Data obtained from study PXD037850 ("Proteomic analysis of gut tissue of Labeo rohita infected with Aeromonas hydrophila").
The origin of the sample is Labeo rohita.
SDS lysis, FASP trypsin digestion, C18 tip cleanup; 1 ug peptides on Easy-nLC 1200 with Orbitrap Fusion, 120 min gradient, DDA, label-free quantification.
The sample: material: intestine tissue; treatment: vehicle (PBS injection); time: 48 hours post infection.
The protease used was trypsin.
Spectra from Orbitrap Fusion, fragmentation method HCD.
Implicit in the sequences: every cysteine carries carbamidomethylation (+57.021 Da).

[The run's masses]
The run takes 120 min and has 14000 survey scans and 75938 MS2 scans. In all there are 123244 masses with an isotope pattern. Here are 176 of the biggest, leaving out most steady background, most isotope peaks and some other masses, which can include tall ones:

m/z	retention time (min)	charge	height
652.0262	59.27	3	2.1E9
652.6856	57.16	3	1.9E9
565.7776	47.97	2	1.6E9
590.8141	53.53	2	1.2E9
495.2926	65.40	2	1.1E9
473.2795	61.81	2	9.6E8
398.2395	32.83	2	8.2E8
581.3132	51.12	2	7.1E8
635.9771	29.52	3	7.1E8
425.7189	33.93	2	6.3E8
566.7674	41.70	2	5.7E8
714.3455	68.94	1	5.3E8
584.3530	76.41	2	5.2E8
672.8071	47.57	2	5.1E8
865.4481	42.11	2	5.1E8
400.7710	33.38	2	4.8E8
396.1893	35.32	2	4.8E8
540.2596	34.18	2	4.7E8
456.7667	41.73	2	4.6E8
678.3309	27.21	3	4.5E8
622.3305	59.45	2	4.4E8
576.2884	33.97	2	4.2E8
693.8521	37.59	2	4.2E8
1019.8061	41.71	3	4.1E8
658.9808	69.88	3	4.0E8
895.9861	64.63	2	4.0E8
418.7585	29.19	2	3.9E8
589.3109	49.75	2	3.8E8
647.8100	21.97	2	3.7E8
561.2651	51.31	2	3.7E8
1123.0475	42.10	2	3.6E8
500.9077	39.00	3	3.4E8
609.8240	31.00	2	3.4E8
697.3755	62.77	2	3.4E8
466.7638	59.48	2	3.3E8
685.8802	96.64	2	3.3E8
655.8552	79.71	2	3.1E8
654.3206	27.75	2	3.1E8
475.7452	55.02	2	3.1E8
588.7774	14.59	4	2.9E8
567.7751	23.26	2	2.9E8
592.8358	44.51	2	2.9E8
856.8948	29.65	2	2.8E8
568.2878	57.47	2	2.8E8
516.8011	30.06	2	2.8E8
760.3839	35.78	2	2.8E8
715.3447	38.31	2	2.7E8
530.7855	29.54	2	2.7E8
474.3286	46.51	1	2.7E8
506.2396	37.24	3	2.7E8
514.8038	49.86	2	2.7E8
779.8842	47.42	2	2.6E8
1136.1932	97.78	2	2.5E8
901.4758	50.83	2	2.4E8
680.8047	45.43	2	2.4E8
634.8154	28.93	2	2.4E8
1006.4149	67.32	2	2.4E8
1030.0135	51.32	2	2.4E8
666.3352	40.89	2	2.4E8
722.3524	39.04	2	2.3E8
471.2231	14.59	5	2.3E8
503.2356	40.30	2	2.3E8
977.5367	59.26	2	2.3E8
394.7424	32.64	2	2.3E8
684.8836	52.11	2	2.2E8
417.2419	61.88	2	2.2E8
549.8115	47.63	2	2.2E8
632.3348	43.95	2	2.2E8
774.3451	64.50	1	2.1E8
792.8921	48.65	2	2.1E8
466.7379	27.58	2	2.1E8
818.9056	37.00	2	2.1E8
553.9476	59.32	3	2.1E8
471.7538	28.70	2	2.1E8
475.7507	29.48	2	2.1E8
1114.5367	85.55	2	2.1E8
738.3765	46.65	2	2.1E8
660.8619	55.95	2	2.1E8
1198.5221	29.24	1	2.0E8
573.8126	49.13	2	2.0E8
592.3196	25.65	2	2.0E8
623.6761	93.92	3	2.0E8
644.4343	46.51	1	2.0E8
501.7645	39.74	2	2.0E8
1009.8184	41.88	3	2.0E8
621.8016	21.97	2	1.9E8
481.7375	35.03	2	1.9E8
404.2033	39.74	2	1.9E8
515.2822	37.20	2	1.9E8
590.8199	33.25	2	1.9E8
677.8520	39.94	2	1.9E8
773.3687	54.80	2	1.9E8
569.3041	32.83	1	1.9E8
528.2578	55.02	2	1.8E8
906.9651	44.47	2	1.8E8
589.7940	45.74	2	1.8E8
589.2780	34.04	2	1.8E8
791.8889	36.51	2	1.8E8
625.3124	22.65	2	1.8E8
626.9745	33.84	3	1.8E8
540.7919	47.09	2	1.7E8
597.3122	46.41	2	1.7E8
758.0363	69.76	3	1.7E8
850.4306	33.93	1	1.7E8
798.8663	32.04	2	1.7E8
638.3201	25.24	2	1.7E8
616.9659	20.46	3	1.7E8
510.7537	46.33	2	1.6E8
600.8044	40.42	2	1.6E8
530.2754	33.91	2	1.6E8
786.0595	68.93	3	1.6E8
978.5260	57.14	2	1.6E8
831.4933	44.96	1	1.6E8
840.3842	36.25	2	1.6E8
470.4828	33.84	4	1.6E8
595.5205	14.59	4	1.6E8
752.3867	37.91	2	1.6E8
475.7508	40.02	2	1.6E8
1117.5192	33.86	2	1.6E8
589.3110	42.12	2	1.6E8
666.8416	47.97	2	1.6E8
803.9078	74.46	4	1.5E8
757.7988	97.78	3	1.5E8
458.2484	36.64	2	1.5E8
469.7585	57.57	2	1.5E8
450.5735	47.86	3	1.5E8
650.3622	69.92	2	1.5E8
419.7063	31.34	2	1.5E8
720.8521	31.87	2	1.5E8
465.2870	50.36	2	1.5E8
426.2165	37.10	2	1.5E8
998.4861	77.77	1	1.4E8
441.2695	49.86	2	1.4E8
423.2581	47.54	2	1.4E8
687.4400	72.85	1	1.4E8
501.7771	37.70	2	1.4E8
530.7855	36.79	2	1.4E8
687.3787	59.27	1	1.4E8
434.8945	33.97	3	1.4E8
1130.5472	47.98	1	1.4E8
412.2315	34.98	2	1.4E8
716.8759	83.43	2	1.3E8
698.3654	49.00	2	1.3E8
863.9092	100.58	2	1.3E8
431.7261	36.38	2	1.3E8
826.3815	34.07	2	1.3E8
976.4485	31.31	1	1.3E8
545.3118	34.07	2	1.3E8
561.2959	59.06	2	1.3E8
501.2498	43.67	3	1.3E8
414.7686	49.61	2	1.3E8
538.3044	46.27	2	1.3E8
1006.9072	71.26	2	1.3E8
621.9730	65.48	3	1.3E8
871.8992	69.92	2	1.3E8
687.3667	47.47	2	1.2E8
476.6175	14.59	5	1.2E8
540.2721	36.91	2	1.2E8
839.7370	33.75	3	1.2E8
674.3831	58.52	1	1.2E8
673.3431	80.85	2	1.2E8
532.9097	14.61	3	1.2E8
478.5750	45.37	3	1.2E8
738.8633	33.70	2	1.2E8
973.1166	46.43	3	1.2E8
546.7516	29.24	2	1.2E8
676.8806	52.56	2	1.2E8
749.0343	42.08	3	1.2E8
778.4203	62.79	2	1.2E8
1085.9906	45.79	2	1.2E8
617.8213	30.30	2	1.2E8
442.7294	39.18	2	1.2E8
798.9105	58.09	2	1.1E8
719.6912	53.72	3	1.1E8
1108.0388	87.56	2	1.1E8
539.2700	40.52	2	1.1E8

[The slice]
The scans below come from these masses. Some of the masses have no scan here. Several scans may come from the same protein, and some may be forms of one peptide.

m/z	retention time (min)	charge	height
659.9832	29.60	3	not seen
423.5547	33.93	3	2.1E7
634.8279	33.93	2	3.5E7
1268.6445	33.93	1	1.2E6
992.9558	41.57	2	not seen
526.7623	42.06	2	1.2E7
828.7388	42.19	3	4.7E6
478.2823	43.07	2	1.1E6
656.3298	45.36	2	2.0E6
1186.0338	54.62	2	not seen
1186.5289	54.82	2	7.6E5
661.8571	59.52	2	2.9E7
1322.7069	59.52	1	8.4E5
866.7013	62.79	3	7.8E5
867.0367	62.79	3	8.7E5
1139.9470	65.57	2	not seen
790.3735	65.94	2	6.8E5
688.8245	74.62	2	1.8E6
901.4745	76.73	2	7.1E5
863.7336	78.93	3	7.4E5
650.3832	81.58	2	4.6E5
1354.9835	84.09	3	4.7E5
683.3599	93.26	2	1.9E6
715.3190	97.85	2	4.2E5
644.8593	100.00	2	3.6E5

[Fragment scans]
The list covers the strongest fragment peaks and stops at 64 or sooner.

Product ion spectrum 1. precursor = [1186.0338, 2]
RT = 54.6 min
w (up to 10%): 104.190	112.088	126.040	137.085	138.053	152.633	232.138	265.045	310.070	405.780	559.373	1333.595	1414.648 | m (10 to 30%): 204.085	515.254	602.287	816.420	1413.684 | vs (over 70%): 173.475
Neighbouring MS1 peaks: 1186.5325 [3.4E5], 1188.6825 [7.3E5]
Possible identities:
1. VCDPDQDQPSNAEVTLSPADGR (prob. 0.60)
From: Coronin (ROHU_021676, A0A498N901), if the peptide is right
Annotated peaks: 232.14 y2, 515.25 y5, 602.29 y6, 816.42 y8, 1413.68 y14

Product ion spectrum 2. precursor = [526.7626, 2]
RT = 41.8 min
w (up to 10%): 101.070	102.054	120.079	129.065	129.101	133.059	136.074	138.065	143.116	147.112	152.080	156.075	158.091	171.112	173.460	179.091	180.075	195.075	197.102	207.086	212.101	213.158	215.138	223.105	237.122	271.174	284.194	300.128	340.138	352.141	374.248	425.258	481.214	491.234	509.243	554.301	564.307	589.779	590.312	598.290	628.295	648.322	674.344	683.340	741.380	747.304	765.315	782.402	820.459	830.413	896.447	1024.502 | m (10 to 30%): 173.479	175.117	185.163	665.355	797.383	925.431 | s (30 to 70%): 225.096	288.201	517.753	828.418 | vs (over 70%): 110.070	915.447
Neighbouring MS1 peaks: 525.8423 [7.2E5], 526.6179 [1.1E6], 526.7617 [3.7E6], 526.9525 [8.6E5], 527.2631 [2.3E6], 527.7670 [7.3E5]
Possible identities:
1. HSYTFELR (prob. 0.99)
From: Carboxypeptidase A1 (ROHU_007429, A0A498NX28)
Annotated peaks: 102.05 immonium E, 110.07 immonium H, 120.08 immonium F, 136.07 immonium Y, 158.09 y1-NH3, 175.12 y1, 197.10 a2, 207.09 b2-H2O, 225.10 b2, 271.17 y2-NH3, 288.20 y2, 517.75 prec-H2O++, 564.31 y4, 665.36 y5, 747.30 b6-H2O, 765.32 b6, 828.42 y6, 915.45 y7

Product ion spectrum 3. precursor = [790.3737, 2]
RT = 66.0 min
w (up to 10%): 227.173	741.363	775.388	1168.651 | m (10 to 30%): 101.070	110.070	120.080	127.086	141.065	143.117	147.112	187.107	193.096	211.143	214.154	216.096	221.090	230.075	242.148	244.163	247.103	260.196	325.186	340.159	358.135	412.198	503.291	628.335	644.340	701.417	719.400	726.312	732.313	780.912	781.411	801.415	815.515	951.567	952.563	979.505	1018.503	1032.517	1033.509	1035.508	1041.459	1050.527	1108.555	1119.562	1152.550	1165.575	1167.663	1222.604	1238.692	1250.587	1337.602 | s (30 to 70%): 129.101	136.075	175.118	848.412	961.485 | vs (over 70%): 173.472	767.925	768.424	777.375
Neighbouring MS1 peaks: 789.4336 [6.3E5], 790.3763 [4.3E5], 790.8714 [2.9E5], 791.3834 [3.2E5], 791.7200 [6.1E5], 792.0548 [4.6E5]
Possible identities:
1. GGDQGGFLAPSSDMIK (prob. 0.99)
From: Secretogranin-2 (H4Q32_004485, A0ABQ8MYG3)
Annotated peaks: 101.07 immonium Q, 120.08 immonium F, 129.10 y1-H2O, 147.11 y1, 230.08 b3, 260.20 y2, 358.14 b4, 732.31 b8, 777.38 y7, 848.41 y8, 961.49 y9, 1108.56 y10, 1165.58 y11, 1222.60 y12

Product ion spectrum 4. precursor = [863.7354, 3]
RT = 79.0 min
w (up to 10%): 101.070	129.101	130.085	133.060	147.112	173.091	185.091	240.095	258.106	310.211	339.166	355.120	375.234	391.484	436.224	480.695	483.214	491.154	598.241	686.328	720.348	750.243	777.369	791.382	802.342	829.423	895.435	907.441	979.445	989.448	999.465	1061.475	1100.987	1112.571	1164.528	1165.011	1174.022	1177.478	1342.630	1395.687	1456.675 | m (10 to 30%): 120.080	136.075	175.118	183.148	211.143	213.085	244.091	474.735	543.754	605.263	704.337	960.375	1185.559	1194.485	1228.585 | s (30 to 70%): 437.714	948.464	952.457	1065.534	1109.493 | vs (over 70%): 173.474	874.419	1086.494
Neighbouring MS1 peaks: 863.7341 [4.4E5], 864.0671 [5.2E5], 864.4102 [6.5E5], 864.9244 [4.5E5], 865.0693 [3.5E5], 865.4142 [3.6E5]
Possible identities:
1. FSPLCVSCNEPIVPDPGSEETVR (prob. 0.99)
From: Zyxin (ROHU_015628, A0A498NNN0)
Annotated peaks: 120.08 immonium F, 175.12 y1, 183.15 int. PL-CO, 185.09 int. SP, 211.14 int. PL, 213.09 int. PD, 244.09 int. NE, 310.21 int. PIV, 375.23 y3, 437.71 y8++, 491.15 int. SCNE, 543.75 y10++, 605.26 b5, 686.33 b6-H2O, 704.34 b6, 720.35 y6, 777.37 y7, 791.38 b7, 874.42 y8, 989.45 y9, 1086.49 y10, 1185.56 y11, 1194.49 b10, 1395.69 y13

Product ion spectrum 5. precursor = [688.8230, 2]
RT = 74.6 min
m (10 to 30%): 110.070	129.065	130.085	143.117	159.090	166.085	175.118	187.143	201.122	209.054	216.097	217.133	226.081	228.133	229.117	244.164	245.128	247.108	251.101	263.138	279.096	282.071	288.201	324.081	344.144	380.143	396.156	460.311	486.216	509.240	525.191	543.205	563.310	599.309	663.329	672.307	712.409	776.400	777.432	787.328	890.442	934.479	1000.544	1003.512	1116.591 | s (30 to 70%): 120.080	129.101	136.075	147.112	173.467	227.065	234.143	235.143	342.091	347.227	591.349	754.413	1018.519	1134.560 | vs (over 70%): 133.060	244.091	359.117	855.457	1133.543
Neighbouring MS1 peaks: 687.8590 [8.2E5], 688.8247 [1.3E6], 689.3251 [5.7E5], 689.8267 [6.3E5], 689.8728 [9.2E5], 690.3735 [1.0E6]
Possible identities:
1. DQDYTYMILSK (prob. 0.99)
From: Complement C3 (W8PGK7)
Annotated peaks: 129.10 y1-H2O, 130.09 y1-NH3, 136.08 immonium Y, 147.11 y1, 201.12 int. LS, 216.10 a2, 226.08 b2-H2O, 227.07 b2-NH3, 234.14 y2, 244.09 b2, 245.13 int. MI, 251.10 int. DY-CO, 279.10 int. DY, 342.09 b3-NH3, 347.23 y3, 359.12 b3, 380.14 int. DYT, 396.16 int. TYM, 460.31 y4, 509.24 int. TYMI, 543.21 int. DYTY, 591.35 y5, 754.41 y6, 855.46 y7, 1018.52 y8, 1133.54 y9

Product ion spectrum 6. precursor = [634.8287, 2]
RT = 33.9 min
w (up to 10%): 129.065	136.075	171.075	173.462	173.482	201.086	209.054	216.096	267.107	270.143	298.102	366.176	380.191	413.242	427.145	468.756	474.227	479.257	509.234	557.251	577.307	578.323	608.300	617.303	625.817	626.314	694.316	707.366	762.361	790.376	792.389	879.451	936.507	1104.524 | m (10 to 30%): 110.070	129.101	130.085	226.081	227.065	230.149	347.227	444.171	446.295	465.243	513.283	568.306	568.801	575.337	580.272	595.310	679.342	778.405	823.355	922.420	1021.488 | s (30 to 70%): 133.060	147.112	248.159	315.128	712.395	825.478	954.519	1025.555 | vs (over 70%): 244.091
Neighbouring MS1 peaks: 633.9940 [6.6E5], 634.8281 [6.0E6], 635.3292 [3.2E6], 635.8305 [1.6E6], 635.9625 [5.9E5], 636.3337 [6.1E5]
Possible identities:
1. DQAELHEVVTK (prob. 0.99)
From: Carboxypeptidase A1 (ROHU_007429, A0A498NX28)
Annotated peaks: 110.07 immonium H, 129.10 y1-H2O, 130.09 y1-NH3, 147.11 y1, 201.09 int. AE, 216.10 a2, 226.08 b2-H2O, 227.07 b2-NH3, 230.15 y2-H2O, 244.09 b2, 248.16 y2, 267.11 int. HE, 298.10 b3-NH3, 315.13 b3, 347.23 y3, 366.18 int. HEV, 380.19 int. ELH, 413.24 y7++, 427.15 b4-NH3, 444.17 b4, 446.30 y4, 465.24 int. HEVV, 468.76 y8-H2O++, 479.26 int. LHEV, 509.23 int. ELHE, 513.28 y9++, 557.25 b5, 568.31 y10-H2O++, 568.80 y10-NH3++, 575.34 y5, 577.31 y10++, 625.82 prec-H2O++, 626.31 prec-NH3++, 694.32 b6, 712.40 y6, 823.36 b7, 825.48 y7, 922.42 b8, 936.51 y8-H2O, 954.52 y8, 1021.49 b9, 1025.56 y9, 1104.52 b10-H2O

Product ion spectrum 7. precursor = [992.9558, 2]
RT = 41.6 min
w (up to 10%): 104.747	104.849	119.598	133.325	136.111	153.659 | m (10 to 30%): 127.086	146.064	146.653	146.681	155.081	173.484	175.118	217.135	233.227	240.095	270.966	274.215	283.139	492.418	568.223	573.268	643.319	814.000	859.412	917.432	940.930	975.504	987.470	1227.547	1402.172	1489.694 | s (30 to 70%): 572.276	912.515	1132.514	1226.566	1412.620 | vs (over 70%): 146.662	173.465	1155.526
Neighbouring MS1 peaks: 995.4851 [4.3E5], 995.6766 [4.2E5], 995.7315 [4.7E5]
Possible identities:
1. MLEQAGEAPESQAAPGNER (prob. 0.90)
From: Secretogranin-2 (H4Q32_004485, A0ABQ8MYG3)
Annotated peaks: 175.12 y1, 217.14 a2, 572.28 y5, 573.27 b5, 643.32 y6, 1155.53 y11, 1226.57 y12, 1412.62 y14

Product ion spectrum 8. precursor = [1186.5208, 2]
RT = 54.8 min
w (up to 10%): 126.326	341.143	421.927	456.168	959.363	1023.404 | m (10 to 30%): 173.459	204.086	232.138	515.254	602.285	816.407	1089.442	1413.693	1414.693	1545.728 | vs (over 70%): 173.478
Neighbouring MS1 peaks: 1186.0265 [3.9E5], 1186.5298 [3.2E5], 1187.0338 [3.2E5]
Possible identities:
1. VCDPDQ(+0.98)DQPSNAEVTLSPADGR (prob. 0.20)
2. VCDPDQDQ(+0.98)PSNAEVTLSPADGR (prob. 0.20)
3. VCDPDQDQPSN(+0.98)AEVTLSPADGR (prob. 0.15)
From: Coronin (ROHU_021676, A0A498N901), if the peptide is right
Annotated peaks (top candidate): 232.14 y2, 341.14 int. DQP, 515.25 y5, 602.29 y6, 816.41 y8, 1413.69 y14, 1414.69 y14 M+1

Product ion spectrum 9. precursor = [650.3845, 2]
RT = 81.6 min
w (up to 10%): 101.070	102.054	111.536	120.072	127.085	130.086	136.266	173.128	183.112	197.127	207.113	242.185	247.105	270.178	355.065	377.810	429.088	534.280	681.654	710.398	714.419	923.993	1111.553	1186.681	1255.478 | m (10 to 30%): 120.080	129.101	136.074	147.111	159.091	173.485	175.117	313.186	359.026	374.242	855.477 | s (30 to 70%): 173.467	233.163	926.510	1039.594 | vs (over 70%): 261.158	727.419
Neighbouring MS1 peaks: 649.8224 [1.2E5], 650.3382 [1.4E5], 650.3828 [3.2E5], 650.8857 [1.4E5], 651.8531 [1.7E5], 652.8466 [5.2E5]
Possible identities:
1. IFIAQPGWVLR (prob. 0.99)
From: J domain-containing protein (H4Q32_020591, A0ABQ8LF64)
Annotated peaks: 101.07 immonium Q, 120.08 immonium F, 159.09 immonium W, 175.12 y1, 233.16 a2, 261.16 b2, 313.19 int. IAQ, 374.24 b3, 710.40 y6-NH3, 727.42 b7, 855.48 y7, 926.51 y8, 1039.59 y9, 1186.68 y10

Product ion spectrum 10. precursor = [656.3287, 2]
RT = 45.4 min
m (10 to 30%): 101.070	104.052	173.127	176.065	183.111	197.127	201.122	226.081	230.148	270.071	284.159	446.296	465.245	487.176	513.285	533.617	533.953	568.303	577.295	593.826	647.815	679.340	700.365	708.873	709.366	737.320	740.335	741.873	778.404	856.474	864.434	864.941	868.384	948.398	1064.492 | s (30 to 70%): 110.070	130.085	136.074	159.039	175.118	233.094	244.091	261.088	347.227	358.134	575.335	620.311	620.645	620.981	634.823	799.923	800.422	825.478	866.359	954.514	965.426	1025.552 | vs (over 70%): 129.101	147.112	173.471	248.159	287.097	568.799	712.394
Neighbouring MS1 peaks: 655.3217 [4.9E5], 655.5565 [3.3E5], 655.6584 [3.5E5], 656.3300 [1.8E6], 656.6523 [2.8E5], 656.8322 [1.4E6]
Against scan 6, the neutral mass is about 43.00 Da heavier. Shared peaks include scan 6's y3, y4, y5, y6, y7, y8, y9 and y9++. Shifted by that mass: scan 6's b2 to 287.10, b3 to 358.13, b4 to 487.18, b6 to 737.32, b7 to 866.36.
Possible identities:
1. (+43.01)-DQAELHEVVTK (prob. 0.85)
From: Carboxypeptidase A1 (ROHU_007429, A0A498NX28)
Annotated peaks: 101.07 immonium Q, 110.07 immonium H, 129.10 y1-H2O, 130.09 y1-NH3, 147.11 y1, 159.04 b1, 173.13 int. VT-CO, 183.11 int. VT-H2O, 201.12 int. VT, 230.15 y2-H2O, 248.16 y2, 270.07 b2-NH3, 287.10 b2, 347.23 y3, 358.13 b3, 446.30 y4, 465.25 int. HEVV, 487.18 b4, 513.29 y9++, 568.30 y10-H2O++, 568.80 y10-NH3++, 575.34 y5, 647.82 prec-NH3++, 712.39 y6, 737.32 b6, 825.48 y7, 866.36 b7, 948.40 b8-NH3, 954.51 y8, 965.43 b8, 1025.55 y9, 1064.49 b9

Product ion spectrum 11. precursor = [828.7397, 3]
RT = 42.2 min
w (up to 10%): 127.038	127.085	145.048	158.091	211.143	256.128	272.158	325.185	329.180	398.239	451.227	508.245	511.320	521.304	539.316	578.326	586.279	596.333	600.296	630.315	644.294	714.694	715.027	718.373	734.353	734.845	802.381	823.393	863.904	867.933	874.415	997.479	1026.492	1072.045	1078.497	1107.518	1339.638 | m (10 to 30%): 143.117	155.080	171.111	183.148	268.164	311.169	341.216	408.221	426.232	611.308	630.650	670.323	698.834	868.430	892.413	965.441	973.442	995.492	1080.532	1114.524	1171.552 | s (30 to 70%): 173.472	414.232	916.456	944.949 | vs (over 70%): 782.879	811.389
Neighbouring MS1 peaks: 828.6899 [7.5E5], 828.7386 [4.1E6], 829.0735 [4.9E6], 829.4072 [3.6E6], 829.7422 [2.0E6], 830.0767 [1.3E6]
Possible identities:
1. RLREQQAEWDSFHGNSSLPLN (prob. 0.60)
From: Zinc finger CCHC domain-containing 12-like protein (ROHU_027501, A0A498MBE3), if the peptide is right
Annotated peaks: 127.09 b2-NH3++, 325.19 y3-H2O, 644.29 y12++, 892.41 y16-H2O++, 965.44 y17++

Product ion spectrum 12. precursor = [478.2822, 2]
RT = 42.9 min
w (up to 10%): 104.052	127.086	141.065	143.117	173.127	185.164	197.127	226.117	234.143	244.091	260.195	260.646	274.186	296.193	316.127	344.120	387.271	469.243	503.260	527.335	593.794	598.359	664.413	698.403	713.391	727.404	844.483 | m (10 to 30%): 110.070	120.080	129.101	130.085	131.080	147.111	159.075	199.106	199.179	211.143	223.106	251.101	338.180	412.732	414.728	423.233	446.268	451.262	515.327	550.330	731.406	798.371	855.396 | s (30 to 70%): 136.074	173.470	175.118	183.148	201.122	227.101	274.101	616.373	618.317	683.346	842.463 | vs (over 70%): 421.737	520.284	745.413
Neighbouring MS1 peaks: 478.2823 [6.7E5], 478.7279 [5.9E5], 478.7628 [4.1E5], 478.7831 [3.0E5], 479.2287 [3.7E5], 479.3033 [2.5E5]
Possible identities:
1. LPETQLVR (prob. 0.99)
From: Secretogranin-2 (H4Q32_004485, A0ABQ8MYG3)
Annotated peaks: 175.12 y1, 183.15 a2, 211.14 b2, 274.19 y2, 387.27 y3, 412.73 y7-H2O++, 421.74 y7++, 515.33 y4, 598.36 y5-H2O, 616.37 y5, 727.40 y6-H2O, 745.41 y6, 842.46 y7
Likely co-fragmented peptide: TGDYPTFR [z=2] - 159.08 b2, 274.10 b3, 423.23 y3, 520.28 y4, 683.35 y5, 798.37 y6, 855.40 y7

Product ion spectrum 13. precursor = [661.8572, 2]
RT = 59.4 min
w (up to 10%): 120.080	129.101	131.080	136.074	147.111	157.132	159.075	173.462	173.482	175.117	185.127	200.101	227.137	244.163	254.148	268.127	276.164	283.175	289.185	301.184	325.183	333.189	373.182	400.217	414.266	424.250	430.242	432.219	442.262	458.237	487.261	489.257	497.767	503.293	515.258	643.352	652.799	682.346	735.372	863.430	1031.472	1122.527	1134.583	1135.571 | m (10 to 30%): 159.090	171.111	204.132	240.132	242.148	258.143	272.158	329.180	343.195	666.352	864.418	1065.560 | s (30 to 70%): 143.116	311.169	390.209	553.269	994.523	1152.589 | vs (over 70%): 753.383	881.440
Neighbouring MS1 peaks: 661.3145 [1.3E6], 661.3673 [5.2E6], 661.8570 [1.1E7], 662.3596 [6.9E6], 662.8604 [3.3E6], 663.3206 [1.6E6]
Possible identities:
1. AVSALQSLYNTR (prob. 0.99)
From: Carboxypeptidase A1 (ROHU_007429, A0A498NX28)
Annotated peaks: 131.08 int. SA-CO, 136.07 immonium Y, 143.12 a2, 157.13 int. AL-CO, 159.08 int. SA, 171.11 b2, 175.12 y1, 185.13 int. AL, 240.13 b3-H2O, 242.15 int. LQ, 254.15 int. SAL-H2O, 258.14 b3, 272.16 int. SAL, 276.16 y2, 301.18 a4, 311.17 b4-H2O, 329.18 b4, 373.18 y3-NH3, 390.21 y3, 400.22 int. SALQ, 414.27 a5, 424.25 b5-H2O, 432.22 y7-H2O++, 442.26 b5, 489.26 y8-NH3++, 497.77 y8++, 553.27 y4, 666.35 y5, 735.37 y6-H2O, 753.38 y6, 863.43 y7-H2O, 864.42 y7-NH3, 881.44 y7, 994.52 y8, 1065.56 y9, 1134.58 y10-H2O, 1135.57 y10-NH3, 1152.59 y10

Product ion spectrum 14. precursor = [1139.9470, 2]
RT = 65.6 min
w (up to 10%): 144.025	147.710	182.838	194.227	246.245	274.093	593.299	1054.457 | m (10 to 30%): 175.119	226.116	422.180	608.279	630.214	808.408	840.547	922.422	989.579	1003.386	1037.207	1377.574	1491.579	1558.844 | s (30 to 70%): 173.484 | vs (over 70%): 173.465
Possible identities:
1. DGTPQCEDCYMNSLSVCSR (prob. 0.90)
From: Zyxin (ROHU_015628, A0A498NNN0)
Annotated peaks: 175.12 y1, 422.18 y3, 608.28 y5, 630.21 int. PQCED, 808.41 y7, 1003.39 y16++, 1491.58 y12

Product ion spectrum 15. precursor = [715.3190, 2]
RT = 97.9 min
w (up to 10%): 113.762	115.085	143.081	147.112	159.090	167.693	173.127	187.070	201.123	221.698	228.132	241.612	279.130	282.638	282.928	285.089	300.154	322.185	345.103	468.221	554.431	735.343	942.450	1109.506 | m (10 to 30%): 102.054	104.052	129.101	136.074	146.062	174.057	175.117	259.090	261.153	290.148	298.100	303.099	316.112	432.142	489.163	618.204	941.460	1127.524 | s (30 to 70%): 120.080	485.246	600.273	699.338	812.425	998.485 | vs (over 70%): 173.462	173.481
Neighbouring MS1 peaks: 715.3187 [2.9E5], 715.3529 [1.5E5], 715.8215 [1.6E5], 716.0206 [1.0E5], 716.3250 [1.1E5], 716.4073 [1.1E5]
Possible identities:
1. (+42.01)-MEEGELVDYFR (prob. 0.99)
From: Translation initiation factor eIF2B subunit alpha (ROHU_022166, A0A498MSF0)
Annotated peaks: 102.05 immonium E, 104.05 immonium M, 120.08 immonium F, 136.07 immonium Y, 146.06 a1, 174.06 b1, 175.12 y1, 187.07 int. EG, 259.09 int. EE, 285.09 b2-H2O, 298.10 int. EEG-H2O, 300.15 int. GEL, 303.10 b2, 316.11 int. EEG, 322.19 y2, 432.14 b3, 468.22 y3-NH3, 485.25 y3, 489.16 b4, 600.27 y4, 618.20 b5, 699.34 y5, 812.43 y6, 941.46 y7, 998.49 y8, 1109.51 y9-H2O, 1127.52 y9

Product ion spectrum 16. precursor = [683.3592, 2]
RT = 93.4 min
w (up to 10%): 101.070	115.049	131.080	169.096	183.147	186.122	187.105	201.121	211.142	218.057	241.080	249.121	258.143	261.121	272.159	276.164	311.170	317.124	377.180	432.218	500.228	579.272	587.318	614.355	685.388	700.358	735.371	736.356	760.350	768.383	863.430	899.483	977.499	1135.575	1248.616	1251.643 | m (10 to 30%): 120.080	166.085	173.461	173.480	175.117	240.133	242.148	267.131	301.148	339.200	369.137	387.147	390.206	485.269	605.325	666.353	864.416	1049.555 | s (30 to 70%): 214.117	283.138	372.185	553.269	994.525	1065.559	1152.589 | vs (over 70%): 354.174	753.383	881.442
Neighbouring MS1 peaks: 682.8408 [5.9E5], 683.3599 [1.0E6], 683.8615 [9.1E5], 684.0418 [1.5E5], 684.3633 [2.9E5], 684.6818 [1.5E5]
Relative to scan 13, the neutral mass is about 43.00 Da heavier. The peaks in common include scan 13's y3, y4, y5, y6, y7, y8, y9 and y10. Shifted by that mass: scan 13's b2 to 214.12, b3 to 301.15, b4 to 372.19, b5 to 485.27.
Possible identities:
1. (+43.01)-AVSALQSLYNTR (prob. 0.90)
From: Carboxypeptidase A1 (ROHU_007429, A0A498NX28)
Annotated peaks: 101.07 immonium Q, 115.05 b1, 169.10 int. VS-H2O, 175.12 y1, 186.12 a2, 187.11 int. VS, 201.12 int. SL, 214.12 b2, 240.13 int. VSA-H2O, 242.15 int. LQ, 258.14 int. VSA, 272.16 int. SAL, 276.16 y2, 283.14 b3-H2O, 301.15 b3, 354.17 b4-H2O, 372.19 b4, 390.21 y3, 432.22 y7-H2O++, 485.27 b5, 553.27 y4, 666.35 y5, 700.36 b7, 735.37 y6-H2O, 736.36 y6-NH3, 753.38 y6, 863.43 y7-H2O, 864.42 y7-NH3, 881.44 y7, 977.50 y8-NH3, 994.53 y8, 1065.56 y9, 1135.58 y10-NH3, 1152.59 y10

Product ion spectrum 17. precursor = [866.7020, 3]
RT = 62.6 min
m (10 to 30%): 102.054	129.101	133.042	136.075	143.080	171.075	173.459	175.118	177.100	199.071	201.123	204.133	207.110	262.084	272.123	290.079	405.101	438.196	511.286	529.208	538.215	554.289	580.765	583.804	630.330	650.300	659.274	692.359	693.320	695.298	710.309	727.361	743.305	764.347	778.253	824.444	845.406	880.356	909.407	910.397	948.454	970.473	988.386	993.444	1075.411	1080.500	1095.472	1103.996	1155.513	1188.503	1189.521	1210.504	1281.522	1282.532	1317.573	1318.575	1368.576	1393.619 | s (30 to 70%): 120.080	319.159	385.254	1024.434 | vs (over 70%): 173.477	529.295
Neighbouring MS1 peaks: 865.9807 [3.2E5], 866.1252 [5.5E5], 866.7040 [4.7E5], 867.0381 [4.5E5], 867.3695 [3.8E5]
Possible identities:
1. CEDCGRPLSIEADADGCYPLDGK (prob. 0.99)
From: Zyxin (ROHU_015628, A0A498NNN0)
Annotated peaks: 102.05 immonium E, 129.10 y1-H2O, 133.04 a1, 136.08 immonium Y, 201.12 int. LS, 204.13 y2, 262.08 a2, 290.08 b2, 319.16 y3, 405.10 b3, 511.29 y5-H2O, 529.21 b9-H2O++, 529.30 y5, 538.22 b9++, 659.27 b11++, 692.36 y6, 743.31 b13-H2O++, 778.25 b6, 909.41 y8, 988.39 b8, 1024.43 y9, 1075.41 b9, 1095.47 y10, 1188.50 b10, 1210.50 y11, 1281.52 y12, 1282.53 y12 M+1

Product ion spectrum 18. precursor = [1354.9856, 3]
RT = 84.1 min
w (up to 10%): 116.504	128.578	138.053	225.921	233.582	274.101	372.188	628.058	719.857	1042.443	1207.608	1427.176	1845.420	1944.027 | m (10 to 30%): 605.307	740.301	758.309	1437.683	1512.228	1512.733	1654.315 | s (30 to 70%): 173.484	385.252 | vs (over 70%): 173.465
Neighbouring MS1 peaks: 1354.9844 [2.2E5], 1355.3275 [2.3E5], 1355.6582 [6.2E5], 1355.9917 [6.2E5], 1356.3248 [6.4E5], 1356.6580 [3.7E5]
Possible identities: unassigned

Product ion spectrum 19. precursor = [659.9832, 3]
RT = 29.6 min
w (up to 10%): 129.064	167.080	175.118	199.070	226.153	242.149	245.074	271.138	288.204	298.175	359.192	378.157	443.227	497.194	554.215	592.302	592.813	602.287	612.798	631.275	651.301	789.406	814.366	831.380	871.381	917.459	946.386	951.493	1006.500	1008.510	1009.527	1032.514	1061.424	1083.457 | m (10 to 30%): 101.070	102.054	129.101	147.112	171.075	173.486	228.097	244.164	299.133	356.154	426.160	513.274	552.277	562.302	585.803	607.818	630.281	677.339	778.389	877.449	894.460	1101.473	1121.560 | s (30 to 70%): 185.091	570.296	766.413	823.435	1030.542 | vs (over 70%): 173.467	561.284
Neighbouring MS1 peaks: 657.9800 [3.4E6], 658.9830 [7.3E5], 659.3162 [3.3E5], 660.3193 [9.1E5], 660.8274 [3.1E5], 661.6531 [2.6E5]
Possible identities:
1. TRDEQPSGTEVTDTSQVK (prob. 0.90)
From: Zinc finger protein 839 (H4Q32_011174, A0ABQ8LVL9)
Annotated peaks: 101.07 immonium Q, 102.05 immonium E, 129.10 y1-H2O, 147.11 y1, 356.15 b3-NH3, 602.29 a5, 630.28 b5, 651.30 b12++, 677.34 y6, 778.39 y7, 814.37 b7, 871.38 b8, 877.45 y8, 1006.50 y9, 1083.46 b10-H2O, 1101.47 b10

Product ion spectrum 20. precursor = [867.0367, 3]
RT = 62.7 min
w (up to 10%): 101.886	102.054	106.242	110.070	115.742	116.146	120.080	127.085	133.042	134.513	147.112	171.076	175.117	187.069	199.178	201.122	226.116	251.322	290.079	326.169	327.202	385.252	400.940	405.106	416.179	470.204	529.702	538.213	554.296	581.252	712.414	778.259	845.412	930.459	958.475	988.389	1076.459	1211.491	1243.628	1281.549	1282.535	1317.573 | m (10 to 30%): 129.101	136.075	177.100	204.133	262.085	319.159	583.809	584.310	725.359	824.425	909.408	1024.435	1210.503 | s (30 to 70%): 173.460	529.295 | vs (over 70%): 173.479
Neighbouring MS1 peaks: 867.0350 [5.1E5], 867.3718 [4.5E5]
Possible identities:
1. CEDCGRPLSIEADADGCYPLDGK selected as M+1 (prob. 0.99)
From: Zyxin (ROHU_015628, A0A498NNN0)
Annotated peaks: 102.05 immonium E, 129.10 y1-H2O, 133.04 a1, 136.08 immonium Y, 147.11 y1, 204.13 y2, 262.09 a2, 290.08 b2, 319.16 y3, 326.17 int. PLD, 405.11 b3, 529.30 y5, 529.70 b9-NH3++, 538.21 b9++, 778.26 b6, 909.41 y8, 988.39 b8, 1024.44 y9, 1210.50 y11, 1281.55 y12

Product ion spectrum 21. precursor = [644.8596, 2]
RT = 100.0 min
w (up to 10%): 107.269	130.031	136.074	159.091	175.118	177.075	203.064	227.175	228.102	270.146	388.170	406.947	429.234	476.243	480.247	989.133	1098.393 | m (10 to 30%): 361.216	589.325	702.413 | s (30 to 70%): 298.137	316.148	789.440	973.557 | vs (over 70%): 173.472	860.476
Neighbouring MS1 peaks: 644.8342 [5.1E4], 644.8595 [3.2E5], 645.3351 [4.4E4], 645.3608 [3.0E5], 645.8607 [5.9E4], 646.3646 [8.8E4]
Possible identities:
1. DSLLASLLDSVR (prob. 0.99)
From: J domain-containing protein (H4Q32_020591, A0ABQ8LF64)
Annotated peaks: 175.12 y1, 203.06 b2, 227.18 int. LL, 298.14 b3-H2O, 316.15 b3, 361.22 y3, 429.23 b4, 476.24 y4, 589.33 y5, 702.41 y6, 789.44 y7, 860.48 y8, 973.56 y9

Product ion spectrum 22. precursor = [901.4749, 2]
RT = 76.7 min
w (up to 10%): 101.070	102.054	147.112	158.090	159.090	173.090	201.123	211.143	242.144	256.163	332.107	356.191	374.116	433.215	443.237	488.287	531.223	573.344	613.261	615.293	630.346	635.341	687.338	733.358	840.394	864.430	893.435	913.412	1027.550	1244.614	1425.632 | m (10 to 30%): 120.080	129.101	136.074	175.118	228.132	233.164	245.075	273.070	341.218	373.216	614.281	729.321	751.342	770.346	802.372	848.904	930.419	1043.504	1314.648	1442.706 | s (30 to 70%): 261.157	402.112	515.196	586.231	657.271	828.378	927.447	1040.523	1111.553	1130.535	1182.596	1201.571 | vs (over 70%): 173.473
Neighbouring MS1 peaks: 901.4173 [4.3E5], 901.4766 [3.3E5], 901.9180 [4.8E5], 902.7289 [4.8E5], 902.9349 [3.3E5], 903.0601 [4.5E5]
Possible identities:
1. FLVQLASLQDENAPTR (prob. 0.99)
From: Secretogranin-2 (H4Q32_004485, A0ABQ8MYG3)
Annotated peaks: 101.07 immonium Q, 102.05 immonium E, 120.08 immonium F, 158.09 y1-NH3, 175.12 y1, 233.16 a2, 261.16 b2, 341.22 int. LVQ, 356.19 y3-NH3, 373.22 y3, 488.29 b4, 687.34 y6, 930.42 y8, 1043.50 y9, 1130.54 y10, 1201.57 y11, 1314.65 y12, 1442.71 y13

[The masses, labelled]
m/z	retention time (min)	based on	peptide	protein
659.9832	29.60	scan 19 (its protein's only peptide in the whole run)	TRDEQPSGTEVTDTSQVK	Zinc finger protein 839 (A0ABQ8LVL9) (rests on one peptide)
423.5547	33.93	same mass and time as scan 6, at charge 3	DQAELHEVVTK	Carboxypeptidase A1 (A0A498NX28)
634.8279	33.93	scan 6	DQAELHEVVTK	Carboxypeptidase A1 (A0A498NX28)
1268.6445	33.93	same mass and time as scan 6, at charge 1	DQAELHEVVTK	Carboxypeptidase A1 (A0A498NX28)
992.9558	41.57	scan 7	MLEQAGEAPESQAAPGNER	Secretogranin-2 (A0ABQ8MYG3)
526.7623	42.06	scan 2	HSYTFELR	Carboxypeptidase A1 (A0A498NX28)
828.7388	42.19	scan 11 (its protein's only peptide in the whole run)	RLREQQAEWDSFHGNSSLPLN (uncertain)	Zinc finger CCHC domain-containing 12-like protein (A0A498MBE3), if the peptide is right (rests on one peptide)
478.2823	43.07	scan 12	LPETQLVR	Secretogranin-2 (A0ABQ8MYG3)
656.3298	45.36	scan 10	(+43.01)-DQAELHEVVTK	Carboxypeptidase A1 (A0A498NX28)
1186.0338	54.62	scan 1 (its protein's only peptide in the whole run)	VCDPDQDQPSNAEVTLSPADGR (uncertain)	Coronin (A0A498N901), if the peptide is right (rests on one peptide)
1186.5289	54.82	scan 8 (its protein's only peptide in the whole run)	VCDPDQ(+0.98)DQPSNAEVTLSPADGR (only a guess)	Coronin (A0A498N901), if the peptide is right (rests on one peptide)
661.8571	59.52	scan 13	AVSALQSLYNTR	Carboxypeptidase A1 (A0A498NX28)
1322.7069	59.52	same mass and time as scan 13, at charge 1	AVSALQSLYNTR	Carboxypeptidase A1 (A0A498NX28)
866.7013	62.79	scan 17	CEDCGRPLSIEADADGCYPLDGK	Zyxin (A0A498NNN0)
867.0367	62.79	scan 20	CEDCGRPLSIEADADGCYPLDGK selected as M+1	Zyxin (A0A498NNN0)
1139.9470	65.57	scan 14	DGTPQCEDCYMNSLSVCSR	Zyxin (A0A498NNN0)
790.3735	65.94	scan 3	GGDQGGFLAPSSDMIK	Secretogranin-2 (A0ABQ8MYG3)
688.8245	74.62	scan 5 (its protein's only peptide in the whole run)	DQDYTYMILSK	Complement C3 (W8PGK7) (rests on one peptide)
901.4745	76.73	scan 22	FLVQLASLQDENAPTR	Secretogranin-2 (A0ABQ8MYG3)
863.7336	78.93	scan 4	FSPLCVSCNEPIVPDPGSEETVR	Zyxin (A0A498NNN0)
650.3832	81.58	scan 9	IFIAQPGWVLR	J domain-containing protein (A0ABQ8LF64)
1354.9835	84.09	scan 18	unlabelled	-
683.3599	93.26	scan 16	(+43.01)-AVSALQSLYNTR	Carboxypeptidase A1 (A0A498NX28)
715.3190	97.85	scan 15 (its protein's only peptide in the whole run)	(+42.01)-MEEGELVDYFR	Translation initiation factor eIF2B subunit alpha (A0A498MSF0) (rests on one peptide)
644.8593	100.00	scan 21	DSLLASLLDSVR	J domain-containing protein (A0ABQ8LF64)

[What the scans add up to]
- Scans 2, 6, 10, 13 and 16: 3 peptides of Carboxypeptidase A1 (ROHU_007429, A0A498NX28). These scans cover residues 291-313 and 341-348 of its 385 residues.
- Scans 3, 7, 12 and 22: 4 peptides of Secretogranin-2 (H4Q32_004485, A0ABQ8MYG3). These scans cover residues 38-53, 83-98, 119-137 and 370-377 of its 585 residues.
- Scans 4, 14, 17 and 20: 3 peptides of Zyxin (ROHU_015628, A0A498NNN0). These scans cover residues 105-123, 177-199 and 214-236 of its 252 residues.
- Scans 9 and 21: 2 peptides of J domain-containing protein (H4Q32_020591, A0ABQ8LF64). These scans cover residues 491-502 and 2308-2318 of its 2600 residues.